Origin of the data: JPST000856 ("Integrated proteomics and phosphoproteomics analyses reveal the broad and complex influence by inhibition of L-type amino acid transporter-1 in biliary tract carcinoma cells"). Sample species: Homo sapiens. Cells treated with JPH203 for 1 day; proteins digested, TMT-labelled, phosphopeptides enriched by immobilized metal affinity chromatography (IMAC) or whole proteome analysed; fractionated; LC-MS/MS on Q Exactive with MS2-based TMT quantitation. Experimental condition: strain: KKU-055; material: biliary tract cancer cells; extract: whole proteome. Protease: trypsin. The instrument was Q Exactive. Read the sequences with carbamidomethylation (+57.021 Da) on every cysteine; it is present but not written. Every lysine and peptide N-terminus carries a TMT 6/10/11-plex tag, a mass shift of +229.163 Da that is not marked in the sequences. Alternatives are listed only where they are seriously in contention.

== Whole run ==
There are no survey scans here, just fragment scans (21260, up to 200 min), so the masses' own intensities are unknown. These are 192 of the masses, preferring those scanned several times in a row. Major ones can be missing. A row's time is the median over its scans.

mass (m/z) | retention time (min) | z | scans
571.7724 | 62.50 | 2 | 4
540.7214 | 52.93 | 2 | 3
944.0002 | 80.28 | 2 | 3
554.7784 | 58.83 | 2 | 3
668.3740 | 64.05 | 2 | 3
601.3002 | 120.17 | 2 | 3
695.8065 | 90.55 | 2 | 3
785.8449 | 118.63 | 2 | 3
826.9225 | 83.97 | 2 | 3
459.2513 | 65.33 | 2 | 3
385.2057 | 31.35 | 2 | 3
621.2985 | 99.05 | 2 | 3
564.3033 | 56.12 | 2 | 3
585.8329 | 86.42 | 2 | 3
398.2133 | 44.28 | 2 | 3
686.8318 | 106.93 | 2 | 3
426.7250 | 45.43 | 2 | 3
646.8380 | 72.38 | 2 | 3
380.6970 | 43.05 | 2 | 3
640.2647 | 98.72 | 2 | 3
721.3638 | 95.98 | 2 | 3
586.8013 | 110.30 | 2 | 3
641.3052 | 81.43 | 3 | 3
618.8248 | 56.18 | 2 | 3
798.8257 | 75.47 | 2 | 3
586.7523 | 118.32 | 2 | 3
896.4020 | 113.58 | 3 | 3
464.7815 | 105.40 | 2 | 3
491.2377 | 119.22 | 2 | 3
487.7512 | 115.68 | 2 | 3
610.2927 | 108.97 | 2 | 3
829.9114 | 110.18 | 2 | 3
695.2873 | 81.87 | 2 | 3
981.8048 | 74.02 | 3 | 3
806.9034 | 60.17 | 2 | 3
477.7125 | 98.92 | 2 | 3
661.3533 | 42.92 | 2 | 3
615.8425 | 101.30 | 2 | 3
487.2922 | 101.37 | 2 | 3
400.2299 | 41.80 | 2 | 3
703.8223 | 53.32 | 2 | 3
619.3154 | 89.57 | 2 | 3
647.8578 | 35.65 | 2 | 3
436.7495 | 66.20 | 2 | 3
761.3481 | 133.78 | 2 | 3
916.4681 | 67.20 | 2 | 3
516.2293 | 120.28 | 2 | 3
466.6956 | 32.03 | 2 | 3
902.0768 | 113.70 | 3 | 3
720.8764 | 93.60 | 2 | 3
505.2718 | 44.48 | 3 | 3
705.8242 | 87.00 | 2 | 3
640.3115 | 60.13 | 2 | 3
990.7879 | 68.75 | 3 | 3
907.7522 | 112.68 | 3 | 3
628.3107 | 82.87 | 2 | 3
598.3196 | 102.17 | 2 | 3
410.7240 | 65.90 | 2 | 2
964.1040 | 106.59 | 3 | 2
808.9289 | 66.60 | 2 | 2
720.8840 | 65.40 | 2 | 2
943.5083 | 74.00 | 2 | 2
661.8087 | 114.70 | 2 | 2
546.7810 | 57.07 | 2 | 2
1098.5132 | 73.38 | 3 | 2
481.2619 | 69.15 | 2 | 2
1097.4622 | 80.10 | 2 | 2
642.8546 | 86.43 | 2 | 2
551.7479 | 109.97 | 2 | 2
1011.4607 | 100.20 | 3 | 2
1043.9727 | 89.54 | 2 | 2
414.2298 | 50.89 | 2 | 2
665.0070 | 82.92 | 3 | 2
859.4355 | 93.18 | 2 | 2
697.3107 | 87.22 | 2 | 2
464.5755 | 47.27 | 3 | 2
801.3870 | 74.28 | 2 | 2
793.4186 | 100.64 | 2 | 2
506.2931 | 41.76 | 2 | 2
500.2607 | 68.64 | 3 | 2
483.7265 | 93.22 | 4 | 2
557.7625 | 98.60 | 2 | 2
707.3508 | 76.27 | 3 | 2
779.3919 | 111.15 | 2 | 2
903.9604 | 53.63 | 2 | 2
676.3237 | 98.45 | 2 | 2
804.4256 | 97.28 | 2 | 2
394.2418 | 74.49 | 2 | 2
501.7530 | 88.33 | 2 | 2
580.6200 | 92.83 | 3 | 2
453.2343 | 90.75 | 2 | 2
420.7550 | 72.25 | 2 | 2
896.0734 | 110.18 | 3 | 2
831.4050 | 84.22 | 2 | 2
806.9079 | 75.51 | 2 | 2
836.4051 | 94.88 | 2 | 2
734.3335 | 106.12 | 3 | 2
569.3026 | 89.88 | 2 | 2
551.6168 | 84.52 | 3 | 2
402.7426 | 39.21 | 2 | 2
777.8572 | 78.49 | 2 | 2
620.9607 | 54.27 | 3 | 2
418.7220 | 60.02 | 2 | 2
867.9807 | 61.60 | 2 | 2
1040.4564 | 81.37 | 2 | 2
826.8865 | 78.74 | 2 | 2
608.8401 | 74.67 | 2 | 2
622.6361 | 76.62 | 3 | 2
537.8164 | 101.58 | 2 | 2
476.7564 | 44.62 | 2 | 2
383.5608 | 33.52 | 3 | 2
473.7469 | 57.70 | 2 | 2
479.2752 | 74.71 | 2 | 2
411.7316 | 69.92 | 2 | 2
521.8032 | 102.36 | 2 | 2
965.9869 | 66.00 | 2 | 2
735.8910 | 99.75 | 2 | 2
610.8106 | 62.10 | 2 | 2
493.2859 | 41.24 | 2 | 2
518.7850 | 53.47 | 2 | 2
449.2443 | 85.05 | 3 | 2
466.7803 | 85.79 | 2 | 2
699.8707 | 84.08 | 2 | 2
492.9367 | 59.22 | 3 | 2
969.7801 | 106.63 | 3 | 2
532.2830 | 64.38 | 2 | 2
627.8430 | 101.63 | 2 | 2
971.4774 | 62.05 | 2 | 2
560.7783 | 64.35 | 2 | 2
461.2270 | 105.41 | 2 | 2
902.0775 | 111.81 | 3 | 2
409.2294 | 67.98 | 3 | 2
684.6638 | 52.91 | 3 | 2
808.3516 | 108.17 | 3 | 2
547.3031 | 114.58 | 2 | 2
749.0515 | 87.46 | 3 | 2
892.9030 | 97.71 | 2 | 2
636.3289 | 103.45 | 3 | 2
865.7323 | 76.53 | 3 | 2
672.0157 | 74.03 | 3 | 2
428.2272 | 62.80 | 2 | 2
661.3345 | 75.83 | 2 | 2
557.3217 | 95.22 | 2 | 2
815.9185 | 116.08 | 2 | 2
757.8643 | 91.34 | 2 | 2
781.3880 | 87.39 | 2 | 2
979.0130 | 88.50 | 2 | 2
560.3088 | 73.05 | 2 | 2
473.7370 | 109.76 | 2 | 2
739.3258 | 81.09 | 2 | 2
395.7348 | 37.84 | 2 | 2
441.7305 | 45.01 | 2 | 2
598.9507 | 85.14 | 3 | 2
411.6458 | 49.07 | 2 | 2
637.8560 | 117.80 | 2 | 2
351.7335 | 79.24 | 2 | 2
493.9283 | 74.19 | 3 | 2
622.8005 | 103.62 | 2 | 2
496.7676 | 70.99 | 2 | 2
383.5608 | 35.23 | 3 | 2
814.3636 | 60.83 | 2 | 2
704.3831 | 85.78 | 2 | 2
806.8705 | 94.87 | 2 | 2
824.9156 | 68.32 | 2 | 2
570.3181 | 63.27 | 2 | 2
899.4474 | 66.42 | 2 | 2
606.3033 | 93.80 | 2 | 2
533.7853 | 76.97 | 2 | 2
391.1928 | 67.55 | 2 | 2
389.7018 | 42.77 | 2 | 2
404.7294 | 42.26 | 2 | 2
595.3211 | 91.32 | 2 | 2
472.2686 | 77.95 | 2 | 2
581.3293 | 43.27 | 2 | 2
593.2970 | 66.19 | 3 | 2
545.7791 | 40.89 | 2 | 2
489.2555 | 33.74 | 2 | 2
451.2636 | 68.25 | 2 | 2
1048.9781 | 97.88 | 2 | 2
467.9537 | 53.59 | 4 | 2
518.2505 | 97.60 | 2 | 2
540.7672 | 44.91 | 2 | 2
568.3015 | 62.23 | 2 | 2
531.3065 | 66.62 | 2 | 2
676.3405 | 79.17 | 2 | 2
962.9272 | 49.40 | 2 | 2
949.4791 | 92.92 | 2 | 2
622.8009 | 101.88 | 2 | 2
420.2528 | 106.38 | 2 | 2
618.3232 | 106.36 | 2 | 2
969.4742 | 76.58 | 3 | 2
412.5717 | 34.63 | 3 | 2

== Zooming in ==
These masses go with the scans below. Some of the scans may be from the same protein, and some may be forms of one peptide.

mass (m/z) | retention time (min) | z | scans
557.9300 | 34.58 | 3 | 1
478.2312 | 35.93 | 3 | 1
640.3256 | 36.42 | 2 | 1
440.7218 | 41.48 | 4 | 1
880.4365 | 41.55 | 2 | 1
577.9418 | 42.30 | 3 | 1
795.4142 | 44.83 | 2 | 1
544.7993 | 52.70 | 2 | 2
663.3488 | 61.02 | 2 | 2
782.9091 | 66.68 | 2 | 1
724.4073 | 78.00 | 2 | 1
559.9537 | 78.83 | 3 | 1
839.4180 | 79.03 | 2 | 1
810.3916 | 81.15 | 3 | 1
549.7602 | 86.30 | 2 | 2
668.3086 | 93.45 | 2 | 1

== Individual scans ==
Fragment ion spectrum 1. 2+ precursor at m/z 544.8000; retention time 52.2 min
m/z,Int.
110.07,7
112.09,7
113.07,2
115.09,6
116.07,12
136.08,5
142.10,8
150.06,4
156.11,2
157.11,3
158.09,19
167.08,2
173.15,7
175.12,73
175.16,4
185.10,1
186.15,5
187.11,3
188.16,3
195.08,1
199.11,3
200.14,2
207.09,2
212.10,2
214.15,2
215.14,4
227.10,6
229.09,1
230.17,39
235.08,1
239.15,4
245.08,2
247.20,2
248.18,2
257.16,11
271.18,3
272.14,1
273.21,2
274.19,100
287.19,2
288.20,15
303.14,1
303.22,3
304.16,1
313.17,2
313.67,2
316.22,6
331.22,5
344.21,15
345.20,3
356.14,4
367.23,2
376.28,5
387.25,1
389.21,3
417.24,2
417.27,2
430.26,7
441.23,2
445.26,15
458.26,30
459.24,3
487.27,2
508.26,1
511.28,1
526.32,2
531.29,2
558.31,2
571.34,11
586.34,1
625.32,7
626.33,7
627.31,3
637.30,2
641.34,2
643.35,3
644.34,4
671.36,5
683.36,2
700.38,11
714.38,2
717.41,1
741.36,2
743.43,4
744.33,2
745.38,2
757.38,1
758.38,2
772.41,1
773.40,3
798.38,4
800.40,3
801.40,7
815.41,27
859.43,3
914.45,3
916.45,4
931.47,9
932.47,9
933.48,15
What each peak is: 175.12 y(1) +R | 274.19 y(2) +V | 389.21 y(3) +D | 745.38 y(6) +NIE | 344.21 b(1) +N | 458.26 b(2) +N | 571.34 b(3) +I | 700.38 b(4) +E | 815.41 b(5) +D | 157.11 y(1)-H2O | 158.09 y(1)-NH3 | 257.16 y(2)-NH3 | 441.23 b(2)-NH3 | 683.36 b(4)-NH3 | 798.38 b(5)-NH3 | 316.22 a(1) | 430.26 a(2) | 245.08 int ED | 112.09 Imm-R-NH3 | 230.17 intact tag
Best candidate: NNIEDVR
Conf.: fair

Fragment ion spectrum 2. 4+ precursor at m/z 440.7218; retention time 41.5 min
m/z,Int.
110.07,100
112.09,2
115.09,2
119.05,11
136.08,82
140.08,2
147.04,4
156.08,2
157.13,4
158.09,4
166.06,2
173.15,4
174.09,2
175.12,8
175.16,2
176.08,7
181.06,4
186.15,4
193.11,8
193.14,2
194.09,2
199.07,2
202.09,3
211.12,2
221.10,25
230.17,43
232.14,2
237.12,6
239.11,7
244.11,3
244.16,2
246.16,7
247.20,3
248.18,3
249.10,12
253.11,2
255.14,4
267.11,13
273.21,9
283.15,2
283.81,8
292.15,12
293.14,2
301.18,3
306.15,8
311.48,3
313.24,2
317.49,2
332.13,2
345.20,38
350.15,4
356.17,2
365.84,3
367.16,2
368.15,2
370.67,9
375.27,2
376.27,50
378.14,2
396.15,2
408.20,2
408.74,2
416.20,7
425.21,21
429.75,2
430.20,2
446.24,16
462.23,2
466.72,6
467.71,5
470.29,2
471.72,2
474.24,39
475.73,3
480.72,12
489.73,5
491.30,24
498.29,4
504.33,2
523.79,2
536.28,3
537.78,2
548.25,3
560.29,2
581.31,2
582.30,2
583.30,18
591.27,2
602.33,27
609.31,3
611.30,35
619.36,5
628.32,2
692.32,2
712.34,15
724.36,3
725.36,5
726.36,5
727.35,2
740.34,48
What each peak is: 376.27 y(1) +K | 491.30 y(2) +D | 246.16 y(2)(2+) | 619.36 y(3) +Q | 345.20 b(1) +D | 474.24 b(2) +E | 611.30 b(3) +H | 306.15 b(3)(2+) | 740.34 b(4) +E | 370.67 b(4)(2+) | 293.14 b(5)(3+) +H | 489.73 b(6)(2+) +T | 602.33 y(3)-NH3 | 301.18 y(3)-H2O(2+) | 430.20 b(5)-H2O(2+) | 480.72 b(6)-H2O(2+) | 446.24 a(2) | 583.30 a(3) | 712.34 a(4) | 211.12 int HT-CO | 221.10 int HT-H2O | 239.11 int HT | 249.10 int EH-H2O | 267.11 int EH | 350.15 int EHT-H2O | 368.15 int EHT | 378.14 int EHE-H2O | 396.15 int EHE | 110.07 Imm-H | 136.08 Imm-Y | 230.17 intact tag
Best candidate: DEHEHTYQDK
Conf.: firm

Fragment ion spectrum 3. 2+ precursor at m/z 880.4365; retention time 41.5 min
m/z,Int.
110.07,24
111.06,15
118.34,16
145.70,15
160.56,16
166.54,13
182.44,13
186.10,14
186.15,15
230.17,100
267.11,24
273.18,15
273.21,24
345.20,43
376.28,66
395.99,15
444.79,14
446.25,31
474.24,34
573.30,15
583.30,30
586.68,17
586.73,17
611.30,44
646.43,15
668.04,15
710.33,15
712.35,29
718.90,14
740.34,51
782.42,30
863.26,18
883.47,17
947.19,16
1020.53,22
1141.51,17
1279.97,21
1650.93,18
The same neutral mass as scan 2, in a different charge state and at about the same time. Recurring here: that scan's b(1), b(2), b(3), b(4) and y(1).
What each peak is: 376.28 y(1) +K | 782.42 y(4) +YQD | 883.47 y(5) +T | 1020.53 y(6) +H | 345.20 b(1) +D | 474.24 b(2) +E | 611.30 b(3) +H | 740.34 b(4) +E | 1141.51 b(7) +HTY | 446.25 a(2) | 583.30 a(3) | 712.35 a(4) | 267.11 int EH | 110.07 Imm-H | 230.17 intact tag
Best candidate: DEHEHTYQDK
Conf.: firm

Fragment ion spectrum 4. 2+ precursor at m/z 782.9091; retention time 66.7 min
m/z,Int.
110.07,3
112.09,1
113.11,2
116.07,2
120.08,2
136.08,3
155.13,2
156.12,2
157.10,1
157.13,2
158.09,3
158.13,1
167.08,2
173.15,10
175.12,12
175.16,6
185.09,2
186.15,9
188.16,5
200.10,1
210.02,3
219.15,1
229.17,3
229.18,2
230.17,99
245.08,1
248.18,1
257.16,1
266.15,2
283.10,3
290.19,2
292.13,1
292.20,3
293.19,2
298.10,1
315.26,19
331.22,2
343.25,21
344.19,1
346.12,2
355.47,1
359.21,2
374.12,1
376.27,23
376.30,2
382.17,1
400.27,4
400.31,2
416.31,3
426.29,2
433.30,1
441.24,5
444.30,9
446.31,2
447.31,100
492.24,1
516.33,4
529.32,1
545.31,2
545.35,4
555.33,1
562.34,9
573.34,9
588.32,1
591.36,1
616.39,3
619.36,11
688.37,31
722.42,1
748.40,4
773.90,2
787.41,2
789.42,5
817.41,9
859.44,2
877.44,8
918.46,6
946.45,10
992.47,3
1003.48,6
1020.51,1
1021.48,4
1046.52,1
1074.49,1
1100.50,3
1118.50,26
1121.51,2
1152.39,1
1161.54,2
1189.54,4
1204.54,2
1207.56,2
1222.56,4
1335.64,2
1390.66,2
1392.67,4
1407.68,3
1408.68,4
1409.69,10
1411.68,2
What each peak is: 376.27 y(1) +K | 447.31 y(2) +A | 562.34 y(3) +N[Deamidated] | 619.36 y(4) +G | 748.40 y(5) +E | 877.44 y(6) +E | 992.47 y(7) +D | 1121.51 y(8) +E | 1222.56 y(9) +T | 343.25 b(1) +L | 444.30 b(2) +T | 573.34 b(3) +E | 688.37 b(4) +D | 817.41 b(5) +E | 946.45 b(6) +E | 1003.48 b(7) +G | 1118.50 b(8) +N[Deamidated] | 1189.54 b(9) +A | 545.31 y(3)-NH3 | 859.44 y(6)-H2O | 1204.54 y(9)-H2O | 426.29 b(2)-H2O | 555.33 b(3)-H2O | 1100.50 b(8)-H2O | 315.26 a(1) | 416.31 a(2) | 545.35 a(3) | 789.42 a(5) | 918.46 a(6) | 1161.54 a(9) | 773.90 p-H2O(2+) | 245.08 int ED | 346.12 int TED | 374.12 int EDE | 230.17 intact tag
Best candidate: LTEDEEGN[Deamidated]AK
Conf.: firm

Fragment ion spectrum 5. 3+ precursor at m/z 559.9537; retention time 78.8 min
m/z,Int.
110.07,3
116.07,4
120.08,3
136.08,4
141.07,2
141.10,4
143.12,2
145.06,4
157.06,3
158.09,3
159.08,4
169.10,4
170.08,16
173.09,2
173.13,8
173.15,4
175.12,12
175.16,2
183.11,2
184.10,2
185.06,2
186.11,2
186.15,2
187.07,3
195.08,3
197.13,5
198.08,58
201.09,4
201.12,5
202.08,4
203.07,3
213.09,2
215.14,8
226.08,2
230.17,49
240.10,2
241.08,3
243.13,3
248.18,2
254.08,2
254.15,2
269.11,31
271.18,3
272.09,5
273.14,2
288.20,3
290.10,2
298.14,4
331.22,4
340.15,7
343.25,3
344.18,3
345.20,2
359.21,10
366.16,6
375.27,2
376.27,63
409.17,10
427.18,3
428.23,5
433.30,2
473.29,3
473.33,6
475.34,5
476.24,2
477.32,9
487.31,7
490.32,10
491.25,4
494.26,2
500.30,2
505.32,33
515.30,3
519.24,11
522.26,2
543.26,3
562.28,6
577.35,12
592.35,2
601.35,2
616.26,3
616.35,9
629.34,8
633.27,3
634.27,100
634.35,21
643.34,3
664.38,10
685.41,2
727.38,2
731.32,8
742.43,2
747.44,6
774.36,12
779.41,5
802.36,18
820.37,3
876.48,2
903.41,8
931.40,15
What each peak is: 376.27 y(1) +K | 505.32 y(2) +E | 634.35 y(3) +E | 747.44 y(4) +L | 876.48 y(5) +E | 359.21 b(1) +E | 519.24 b(2) +C | 634.27 b(3) +D | 731.32 b(4) +P | 802.36 b(5) +A | 931.40 b(6) +E | 487.31 y(2)-H2O | 616.35 y(3)-H2O | 616.26 b(3)-H2O | 331.22 a(1) | 491.25 a(2) | 774.36 a(5) | 903.41 a(6) | 298.14 int PAE | 230.17 intact tag
Best candidate: ECDPAELEEK
Conf.: firm

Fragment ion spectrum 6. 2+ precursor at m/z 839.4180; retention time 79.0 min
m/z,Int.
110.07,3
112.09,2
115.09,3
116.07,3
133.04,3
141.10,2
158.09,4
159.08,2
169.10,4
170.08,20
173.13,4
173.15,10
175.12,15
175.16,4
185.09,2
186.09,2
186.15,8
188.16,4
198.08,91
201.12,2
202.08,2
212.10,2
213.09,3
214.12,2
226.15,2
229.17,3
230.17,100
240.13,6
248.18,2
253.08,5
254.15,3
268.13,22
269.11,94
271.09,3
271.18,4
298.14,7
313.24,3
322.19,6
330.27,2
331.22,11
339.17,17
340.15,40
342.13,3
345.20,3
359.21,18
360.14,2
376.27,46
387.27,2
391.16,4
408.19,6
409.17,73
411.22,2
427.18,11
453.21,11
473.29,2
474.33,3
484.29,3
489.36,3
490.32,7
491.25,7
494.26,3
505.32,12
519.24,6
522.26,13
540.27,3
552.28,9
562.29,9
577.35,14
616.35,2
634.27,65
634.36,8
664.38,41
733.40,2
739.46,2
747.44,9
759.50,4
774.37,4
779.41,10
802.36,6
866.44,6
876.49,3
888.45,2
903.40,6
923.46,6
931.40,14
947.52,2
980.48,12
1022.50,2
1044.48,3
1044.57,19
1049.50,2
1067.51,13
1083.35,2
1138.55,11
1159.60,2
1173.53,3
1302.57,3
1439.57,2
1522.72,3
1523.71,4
The same neutral mass as scan 5, at another charge and at about the same time. Recurring here: scan 5's b(3), b(5), b(6), y(1), y(2), y(3), y(4) and y(5).
What each peak is: 376.27 y(1) +K | 505.32 y(2) +E | 634.36 y(3) +E | 747.44 y(4) +L | 876.49 y(5) +E | 947.52 y(6) +A | 1044.57 y(7) +P | 1159.60 y(8) +D | 359.21 b(1) +E | 519.24 b(2) +C | 634.27 b(3) +D | 802.36 b(5) +PA | 931.40 b(6) +E | 1044.48 b(7) +L | 1173.53 b(8) +E | 1302.57 b(9) +E | 616.35 y(3)-H2O | 331.22 a(1) | 491.25 a(2) | 774.37 a(5) | 903.40 a(6) | 298.14 int PAE | 411.22 int PAEL | 540.27 int PAELE | 133.04 Imm-C(cam) | 230.17 intact tag
Best candidate: ECDPAELEEK
Conf.: good

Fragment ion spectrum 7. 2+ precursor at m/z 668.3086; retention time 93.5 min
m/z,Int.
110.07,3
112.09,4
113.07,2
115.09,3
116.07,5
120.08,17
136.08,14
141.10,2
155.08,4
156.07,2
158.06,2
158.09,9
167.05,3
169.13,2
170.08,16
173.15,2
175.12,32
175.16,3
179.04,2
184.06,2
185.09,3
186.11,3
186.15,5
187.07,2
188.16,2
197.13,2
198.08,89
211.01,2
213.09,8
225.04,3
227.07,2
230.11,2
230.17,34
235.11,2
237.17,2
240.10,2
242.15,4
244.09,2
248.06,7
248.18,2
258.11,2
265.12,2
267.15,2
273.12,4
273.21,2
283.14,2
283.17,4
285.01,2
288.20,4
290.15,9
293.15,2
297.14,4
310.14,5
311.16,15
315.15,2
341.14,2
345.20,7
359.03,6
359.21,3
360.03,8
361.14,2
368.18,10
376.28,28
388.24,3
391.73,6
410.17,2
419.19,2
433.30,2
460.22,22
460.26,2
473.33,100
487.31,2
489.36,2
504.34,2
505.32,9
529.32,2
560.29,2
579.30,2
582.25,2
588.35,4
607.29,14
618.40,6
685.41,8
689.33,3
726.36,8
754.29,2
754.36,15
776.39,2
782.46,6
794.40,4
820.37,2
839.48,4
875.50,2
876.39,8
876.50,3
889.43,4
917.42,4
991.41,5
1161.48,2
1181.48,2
What each peak is: 175.12 y(1) +R | 290.15 y(2) +D | 419.19 y(3) +E | 582.25 y(4) +Y | 876.39 y(6) +FF | 991.41 y(7) +D | 345.20 b(1) +D | 460.22 b(2) +D | 607.29 b(3) +F | 754.36 b(4) +F | 917.42 b(5) +Y | 1161.48 b(7) +ED | 158.09 y(1)-NH3 | 273.12 y(2)-NH3 | 579.30 a(3) | 726.36 a(4) | 889.43 a(5) | 410.17 int DFF | 112.09 Imm-R-NH3 | 120.08 Imm-F | 136.08 Imm-Y | 230.17 intact tag
Best candidate: DDFFYEDR
Conf.: firm

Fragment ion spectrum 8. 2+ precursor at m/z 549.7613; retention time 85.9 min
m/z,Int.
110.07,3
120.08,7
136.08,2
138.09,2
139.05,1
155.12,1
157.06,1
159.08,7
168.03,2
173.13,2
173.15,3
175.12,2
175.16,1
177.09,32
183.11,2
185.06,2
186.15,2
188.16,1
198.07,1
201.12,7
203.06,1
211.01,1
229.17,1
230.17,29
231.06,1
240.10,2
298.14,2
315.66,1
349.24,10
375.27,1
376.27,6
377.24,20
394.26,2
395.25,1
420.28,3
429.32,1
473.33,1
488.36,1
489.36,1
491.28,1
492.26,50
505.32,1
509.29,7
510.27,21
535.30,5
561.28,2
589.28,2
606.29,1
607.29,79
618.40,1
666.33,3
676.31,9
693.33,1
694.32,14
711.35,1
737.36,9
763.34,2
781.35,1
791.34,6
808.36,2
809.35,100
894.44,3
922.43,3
What each peak is: 177.09 y(2) +SA | 377.24 b(1) +F | 492.26 b(2) +D | 607.29 b(3) +N[Deamidated] | 694.32 b(4) +S | 809.35 b(5) +D | 922.43 b(6) +L | 159.08 y(2)-H2O | 589.28 b(3)-H2O | 676.31 b(4)-H2O | 791.34 b(5)-H2O | 349.24 a(1) | 666.33 a(4) | 781.35 a(5) | 894.44 a(6) | 173.13 int LS-CO | 183.11 int LS-H2O | 185.06 int N[Deamidated]S-H2O | 201.12 int LS | 203.06 int N[Deamidated]S | 231.06 int DN[Deamidated] | 120.08 Imm-F | 230.17 intact tag
Best candidate: FDN[Deamidated]SDLSA
Conf.: firm

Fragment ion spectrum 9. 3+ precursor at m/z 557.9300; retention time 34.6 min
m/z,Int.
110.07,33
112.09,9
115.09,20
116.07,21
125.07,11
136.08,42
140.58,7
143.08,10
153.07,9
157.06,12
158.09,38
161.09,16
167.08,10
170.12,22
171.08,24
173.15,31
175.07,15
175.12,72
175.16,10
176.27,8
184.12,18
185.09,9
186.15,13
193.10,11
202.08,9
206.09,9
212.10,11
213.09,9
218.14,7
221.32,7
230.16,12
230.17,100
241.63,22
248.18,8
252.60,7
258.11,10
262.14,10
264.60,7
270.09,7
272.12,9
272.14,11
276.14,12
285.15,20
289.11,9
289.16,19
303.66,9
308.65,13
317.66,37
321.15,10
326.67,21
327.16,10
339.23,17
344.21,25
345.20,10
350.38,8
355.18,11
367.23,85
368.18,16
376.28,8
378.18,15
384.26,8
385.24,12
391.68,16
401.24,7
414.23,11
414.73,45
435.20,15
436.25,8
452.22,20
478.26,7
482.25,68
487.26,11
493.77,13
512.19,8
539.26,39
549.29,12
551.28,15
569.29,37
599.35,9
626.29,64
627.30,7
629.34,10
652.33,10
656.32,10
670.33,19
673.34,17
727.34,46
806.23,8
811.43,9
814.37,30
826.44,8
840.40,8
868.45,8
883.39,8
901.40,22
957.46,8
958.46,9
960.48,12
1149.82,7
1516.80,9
What each peak is: 175.12 y(1) +R | 452.22 y(4) +GGY | 539.26 y(5) +S | 626.29 y(6) +S | 727.34 y(7) +T | 814.37 y(8) +S | 901.40 y(9) +S | 367.23 b(1) +H | 184.12 b(1)(2+) | 482.25 b(2) +N[Deamidated] | 241.63 b(2)(2+) | 569.29 b(3) +S | 285.15 b(3)(2+) | 670.33 b(4) +T | 158.09 y(1)-NH3 | 321.15 y(2)-NH3 | 378.18 y(3)-NH3 | 435.20 y(4)-NH3 | 883.39 y(9)-H2O | 551.28 b(3)-H2O | 276.14 b(3)-H2O(2+) | 652.33 b(4)-H2O | 326.67 b(4)-H2O(2+) | 840.40 b(6)-H2O | 339.23 a(1) | 157.06 int SS-H2O | 175.07 int SS | 202.08 int SGG | 289.11 int SSGG | 110.07 Imm-H | 112.09 Imm-R-NH3 | 136.08 Imm-Y | 230.17 intact tag
Best candidate: HN[Deamidated]STTSSTSSGGYR
Conf.: firm

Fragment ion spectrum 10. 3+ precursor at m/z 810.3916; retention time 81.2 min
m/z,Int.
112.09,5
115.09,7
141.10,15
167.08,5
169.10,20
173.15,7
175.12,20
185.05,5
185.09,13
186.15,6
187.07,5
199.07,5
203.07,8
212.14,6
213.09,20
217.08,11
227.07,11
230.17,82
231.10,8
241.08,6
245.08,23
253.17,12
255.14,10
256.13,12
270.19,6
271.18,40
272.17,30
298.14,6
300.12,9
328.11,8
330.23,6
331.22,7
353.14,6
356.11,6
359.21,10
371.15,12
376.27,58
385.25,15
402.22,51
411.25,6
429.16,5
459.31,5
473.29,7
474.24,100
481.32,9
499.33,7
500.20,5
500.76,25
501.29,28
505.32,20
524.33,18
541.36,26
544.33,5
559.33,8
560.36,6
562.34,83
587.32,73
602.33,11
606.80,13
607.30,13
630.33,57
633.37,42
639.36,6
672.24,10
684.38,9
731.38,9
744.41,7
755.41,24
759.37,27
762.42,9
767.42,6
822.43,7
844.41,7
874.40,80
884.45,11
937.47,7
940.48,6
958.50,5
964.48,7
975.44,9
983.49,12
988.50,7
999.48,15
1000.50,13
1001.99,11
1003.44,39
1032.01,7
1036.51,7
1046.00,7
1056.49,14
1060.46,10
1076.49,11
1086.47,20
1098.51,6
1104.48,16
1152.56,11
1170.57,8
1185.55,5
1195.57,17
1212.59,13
What each peak is: 175.12 y(1) +R | 272.17 y(2) +P | 541.36 y(4) +IR | 271.18 y(4)(2+) | 500.76 y(8)(2+) | 1212.59 y(10) +PD | 606.80 y(10)(2+) | 402.22 b(2) +GD | 501.29 b(3) +V | 630.33 b(4) +E | 759.37 b(5) +E | 874.40 b(6) +D | 1003.44 b(7) +E | 1104.48 b(8) +T | 255.14 y(2)-NH3 | 411.25 y(3)-NH3 | 524.33 y(4)-NH3 | 639.36 y(5)-NH3 | 767.42 y(6)-NH3 | 983.49 y(8)-NH3 | 1098.51 y(9)-NH3 | 1195.57 y(10)-NH3 | 1086.47 b(8)-H2O | 473.29 a(3) | 602.33 a(4) | 731.38 a(5) | 975.44 a(7) | 1076.49 a(8) | 300.12 int PDS | 429.16 int PDSE | 672.24 int PDSEQD | 112.09 Imm-R-NH3 | 230.17 intact tag | 607.30 y(10)(2+) iso1
Best candidate: GDVEEDETIPDSEQDIRPR
Conf.: firm

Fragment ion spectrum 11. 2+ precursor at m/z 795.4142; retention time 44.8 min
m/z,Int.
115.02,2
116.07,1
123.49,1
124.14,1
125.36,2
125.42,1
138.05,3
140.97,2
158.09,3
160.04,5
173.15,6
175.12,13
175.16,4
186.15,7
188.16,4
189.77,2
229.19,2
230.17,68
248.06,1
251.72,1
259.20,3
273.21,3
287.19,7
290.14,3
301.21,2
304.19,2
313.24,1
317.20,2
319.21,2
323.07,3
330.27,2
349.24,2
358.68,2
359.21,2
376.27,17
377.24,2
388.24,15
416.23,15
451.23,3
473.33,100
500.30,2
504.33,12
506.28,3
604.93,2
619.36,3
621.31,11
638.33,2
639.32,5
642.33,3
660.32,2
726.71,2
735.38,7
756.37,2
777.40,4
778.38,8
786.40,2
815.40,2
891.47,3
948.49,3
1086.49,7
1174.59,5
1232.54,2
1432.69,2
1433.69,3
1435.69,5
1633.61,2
What each peak is: 376.27 y(1) +K | 504.33 y(2) +Q | 619.36 y(3) +D | 891.47 y(6) +GSQ | 948.49 y(7) +G | 1174.59 y(9) +PE | 287.19 b(1) +G | 416.23 b(2) +E | 642.33 b(4) +PE | 756.37 b(6) +GG | 1086.49 b(9) +SQD | 259.20 a(1) | 388.24 a(2) | 786.40 p-H2O(2+) | 230.17 intact tag
Best candidate: GEPEGGSQDQK
Conf.: firm

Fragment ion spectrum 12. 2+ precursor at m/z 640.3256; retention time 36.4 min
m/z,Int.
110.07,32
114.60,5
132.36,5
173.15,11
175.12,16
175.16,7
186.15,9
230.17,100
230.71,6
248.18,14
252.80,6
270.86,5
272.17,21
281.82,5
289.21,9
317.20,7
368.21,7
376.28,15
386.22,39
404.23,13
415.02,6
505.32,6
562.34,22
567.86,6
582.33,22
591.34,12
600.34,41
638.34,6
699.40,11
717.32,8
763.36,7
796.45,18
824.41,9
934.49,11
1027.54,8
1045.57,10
What each peak is: 376.28 y(1) +K | 505.32 y(2) +E | 562.34 y(3) +G | 699.40 y(4) +H | 796.45 y(5) +P | 317.20 b(1) +S | 386.22 b(2)-H3PO4 | 289.21 a(1) | 591.34 p-H3PO4(2+) | 110.07 Imm-H | 230.17 intact tag
Best candidate: SS[Phospho]PHGEK
Conf.: good

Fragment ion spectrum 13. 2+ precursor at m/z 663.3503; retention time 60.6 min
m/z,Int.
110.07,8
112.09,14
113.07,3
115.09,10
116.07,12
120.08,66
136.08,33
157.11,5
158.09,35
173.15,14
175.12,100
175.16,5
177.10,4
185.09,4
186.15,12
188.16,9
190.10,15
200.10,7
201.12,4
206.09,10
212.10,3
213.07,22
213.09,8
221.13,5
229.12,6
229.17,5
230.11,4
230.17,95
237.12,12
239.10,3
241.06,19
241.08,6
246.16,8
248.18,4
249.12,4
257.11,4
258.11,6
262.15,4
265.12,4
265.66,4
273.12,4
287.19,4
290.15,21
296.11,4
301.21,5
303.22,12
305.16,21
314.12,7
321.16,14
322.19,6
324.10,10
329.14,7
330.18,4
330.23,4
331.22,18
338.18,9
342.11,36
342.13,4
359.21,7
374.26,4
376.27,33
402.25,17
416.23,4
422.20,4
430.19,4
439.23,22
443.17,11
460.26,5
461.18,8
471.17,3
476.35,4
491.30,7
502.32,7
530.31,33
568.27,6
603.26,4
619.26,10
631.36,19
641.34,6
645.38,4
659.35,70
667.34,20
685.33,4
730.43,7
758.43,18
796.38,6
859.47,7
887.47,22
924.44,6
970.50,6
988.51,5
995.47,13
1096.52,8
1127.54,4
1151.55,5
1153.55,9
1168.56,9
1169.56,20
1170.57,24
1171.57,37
What each peak is: 175.12 y(1) +R | 338.18 y(2) +Y | 439.23 y(3) +T | 568.27 y(4) +E | 667.34 y(5) +V | 796.38 y(6) +E | 924.44 y(7) +Q | 995.47 y(8) +A | 331.22 b(1) +T | 402.25 b(2) +A | 530.31 b(3) +Q | 659.35 b(4) +E | 758.43 b(5) +V | 887.47 b(6) +E | 988.51 b(7) +T | 157.11 y(1)-H2O | 158.09 y(1)-NH3 | 321.16 y(2)-NH3 | 422.20 y(3)-NH3 | 641.34 b(4)-H2O | 970.50 b(7)-H2O | 303.22 a(1) | 374.26 a(2) | 502.32 a(3) | 631.36 a(4) | 730.43 a(5) | 859.47 a(6) | 329.14 int AQE | 112.09 Imm-R-NH3 | 136.08 Imm-Y | 230.17 intact tag
Best candidate: TAQEVETYR
Conf.: firm

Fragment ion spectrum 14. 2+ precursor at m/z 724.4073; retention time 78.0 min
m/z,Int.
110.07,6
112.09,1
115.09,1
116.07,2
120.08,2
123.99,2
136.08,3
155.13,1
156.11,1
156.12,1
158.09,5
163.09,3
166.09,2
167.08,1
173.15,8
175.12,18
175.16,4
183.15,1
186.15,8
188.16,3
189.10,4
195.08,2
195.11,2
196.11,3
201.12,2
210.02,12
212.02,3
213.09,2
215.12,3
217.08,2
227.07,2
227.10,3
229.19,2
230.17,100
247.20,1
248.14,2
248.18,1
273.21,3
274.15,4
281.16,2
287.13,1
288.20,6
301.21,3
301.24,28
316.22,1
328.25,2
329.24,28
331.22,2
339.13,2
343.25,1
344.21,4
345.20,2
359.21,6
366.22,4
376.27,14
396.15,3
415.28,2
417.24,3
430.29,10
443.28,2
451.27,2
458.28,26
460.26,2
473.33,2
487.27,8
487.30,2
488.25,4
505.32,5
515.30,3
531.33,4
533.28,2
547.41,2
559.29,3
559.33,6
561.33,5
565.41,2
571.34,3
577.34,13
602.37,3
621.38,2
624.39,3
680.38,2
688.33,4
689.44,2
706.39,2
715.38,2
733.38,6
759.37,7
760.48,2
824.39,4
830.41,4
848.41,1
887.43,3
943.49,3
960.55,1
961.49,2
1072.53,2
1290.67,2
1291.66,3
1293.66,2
What each peak is: 376.27 y(1) +K | 505.32 y(2) +E | 689.44 y(4) +AL | 760.48 y(5) +A | 960.55 y(7) +AE | 359.21 b(1) +E | 488.25 b(2) +E | 559.29 b(3) +A | 688.33 b(4) +E | 759.37 b(5) +A | 830.41 b(6) +A | 943.49 b(7) +L | 1072.53 b(8) +E | 487.30 y(2)-H2O | 331.22 a(1) | 460.26 a(2) | 230.17 intact tag
Best candidate: EEAEAALEK
Conf.: good

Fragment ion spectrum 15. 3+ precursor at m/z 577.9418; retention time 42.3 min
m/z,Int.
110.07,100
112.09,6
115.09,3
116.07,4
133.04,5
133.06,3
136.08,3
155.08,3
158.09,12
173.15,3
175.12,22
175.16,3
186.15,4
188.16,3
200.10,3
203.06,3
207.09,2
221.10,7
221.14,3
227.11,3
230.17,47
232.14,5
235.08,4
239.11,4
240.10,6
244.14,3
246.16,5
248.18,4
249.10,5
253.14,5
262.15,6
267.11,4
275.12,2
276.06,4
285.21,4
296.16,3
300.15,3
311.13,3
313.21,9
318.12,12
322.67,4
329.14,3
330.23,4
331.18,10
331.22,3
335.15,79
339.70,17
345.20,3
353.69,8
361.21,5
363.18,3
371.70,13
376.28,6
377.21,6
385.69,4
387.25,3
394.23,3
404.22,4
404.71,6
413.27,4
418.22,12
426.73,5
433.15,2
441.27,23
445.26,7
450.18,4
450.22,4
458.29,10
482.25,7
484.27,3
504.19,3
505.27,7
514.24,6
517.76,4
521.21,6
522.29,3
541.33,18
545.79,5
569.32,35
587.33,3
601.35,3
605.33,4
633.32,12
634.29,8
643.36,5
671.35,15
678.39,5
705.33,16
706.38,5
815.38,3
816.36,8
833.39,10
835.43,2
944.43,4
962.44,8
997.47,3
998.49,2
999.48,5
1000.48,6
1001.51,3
What each peak is: 175.12 y(1) +R | 335.15 y(2) +C | 450.18 y(3) +D | 521.21 y(4) +A | 634.29 y(5) +L | 705.33 y(6) +A | 833.39 y(7) +Q | 962.44 y(8) +E | 377.21 b(1) +M[Oxidation] | 505.27 b(2) +Q | 633.32 b(3) +Q | 385.69 b(4)(2+) +H | 450.22 b(5)(2+) +E | 514.24 b(6)(2+) +Q | 158.09 y(1)-NH3 | 318.12 y(2)-NH3 | 433.15 y(3)-NH3 | 504.19 y(4)-NH3 | 815.38 y(7)-H2O | 816.36 y(7)-NH3 | 944.43 y(8)-H2O | 441.27 b(2)-CH4SO | 569.32 b(3)-CH4SO | 706.38 b(4)-CH4SO | 835.43 b(5)-CH4SO | 605.33 a(3) | 200.10 int QA | 239.11 int HE-CO | 249.10 int HE-H2O | 267.11 int HE | 276.06 int DC | 300.15 int LAD | 311.13 int EQA-H2O | 329.14 int EQA | 110.07 Imm-H | 112.09 Imm-R-NH3 | 133.04 Imm-C(cam) | 230.17 intact tag
Best candidate: M[Oxidation]QQHEQALADCR
Conf.: firm

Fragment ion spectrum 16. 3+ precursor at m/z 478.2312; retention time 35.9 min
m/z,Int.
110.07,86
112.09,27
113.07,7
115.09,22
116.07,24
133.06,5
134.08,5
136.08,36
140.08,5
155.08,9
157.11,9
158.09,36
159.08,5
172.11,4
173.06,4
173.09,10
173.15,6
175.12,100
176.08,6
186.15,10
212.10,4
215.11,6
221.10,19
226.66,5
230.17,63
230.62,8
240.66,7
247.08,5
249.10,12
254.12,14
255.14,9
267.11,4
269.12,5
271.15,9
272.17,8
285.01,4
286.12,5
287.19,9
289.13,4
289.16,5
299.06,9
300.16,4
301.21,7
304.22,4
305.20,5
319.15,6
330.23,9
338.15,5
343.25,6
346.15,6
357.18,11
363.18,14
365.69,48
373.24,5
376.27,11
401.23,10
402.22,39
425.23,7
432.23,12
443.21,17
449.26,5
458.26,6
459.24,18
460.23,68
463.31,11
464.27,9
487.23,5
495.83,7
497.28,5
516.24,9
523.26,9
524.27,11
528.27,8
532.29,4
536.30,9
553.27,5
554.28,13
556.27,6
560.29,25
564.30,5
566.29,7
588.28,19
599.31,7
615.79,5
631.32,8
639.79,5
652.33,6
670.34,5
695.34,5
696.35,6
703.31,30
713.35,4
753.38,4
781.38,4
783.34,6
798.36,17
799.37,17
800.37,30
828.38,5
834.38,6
What each peak is: 175.12 y(1) +R | 363.18 y(3) +GM | 460.23 y(4) +P | 230.62 y(4)(2+) | 365.69 y(6)(2+) +NR | 516.24 y(9)(2+) +GED | 287.19 b(1) +G | 402.22 b(2) +D | 459.24 b(3) +G | 588.28 b(4) +E | 703.31 b(5) +D | 487.23 b(7)(2+) +NR | 157.11 y(1)-H2O | 158.09 y(1)-NH3 | 289.13 y(2)-NH3 | 346.15 y(3)-NH3 | 443.21 y(4)-NH3 | 599.31 y(5)-NH3 | 300.16 y(5)-NH3(2+) | 713.35 y(6)-NH3 | 357.18 y(6)-NH3(2+) | 828.38 y(7)-NH3 | 560.29 a(4) | 286.12 int PGM | 425.23 int NRPG | 112.09 Imm-R-NH3 | 230.17 intact tag
Best candidate: GDGEDNRPGMR
Conf.: firm

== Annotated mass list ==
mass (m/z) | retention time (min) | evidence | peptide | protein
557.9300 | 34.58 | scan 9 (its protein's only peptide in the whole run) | HN[Deamidated]STTSSTSSGGYR | ABI1 (rests on one peptide)
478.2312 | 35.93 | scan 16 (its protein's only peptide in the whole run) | GDGEDNRPGMR | MKLN1 (rests on one peptide)
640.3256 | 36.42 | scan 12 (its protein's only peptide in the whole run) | SS[Phospho]PHGEK | MAGI1 (rests on one peptide)
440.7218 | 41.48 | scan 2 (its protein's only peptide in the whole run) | DEHEHTYQDK | TM9SF3 (rests on one peptide)
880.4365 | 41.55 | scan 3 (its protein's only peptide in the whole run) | DEHEHTYQDK | TM9SF3 (rests on one peptide)
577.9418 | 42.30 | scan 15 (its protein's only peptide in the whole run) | M[Oxidation]QQHEQALADCR | STUB1 (rests on one peptide)
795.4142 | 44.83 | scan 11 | GEPEGGSQDQK | MDC1
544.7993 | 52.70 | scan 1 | NNIEDVR (uncertain) | GAK, if the peptide is right
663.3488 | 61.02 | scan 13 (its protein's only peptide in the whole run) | TAQEVETYR | DDX5 (rests on one peptide)
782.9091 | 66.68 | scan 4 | LTEDEEGN[Deamidated]AK | PDHX
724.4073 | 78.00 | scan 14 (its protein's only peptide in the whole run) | EEAEAALEK | RMDN3 (rests on one peptide)
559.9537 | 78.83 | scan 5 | ECDPAELEEK | MDC1
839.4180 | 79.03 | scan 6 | ECDPAELEEK | MDC1
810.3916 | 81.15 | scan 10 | GDVEEDETIPDSEQDIRPR | TNPO1
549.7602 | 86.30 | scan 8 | FDN[Deamidated]SDLSA | PUF60
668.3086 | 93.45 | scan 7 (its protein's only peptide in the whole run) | DDFFYEDR | RBM7 (rests on one peptide)

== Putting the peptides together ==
- Scans 5, 6 and 11: 2 peptides of Mediator of DNA damage checkpoint protein 1 (MDC1, Q14676). These scans cover residues 927-936 and 949-959 of its 2089 residues.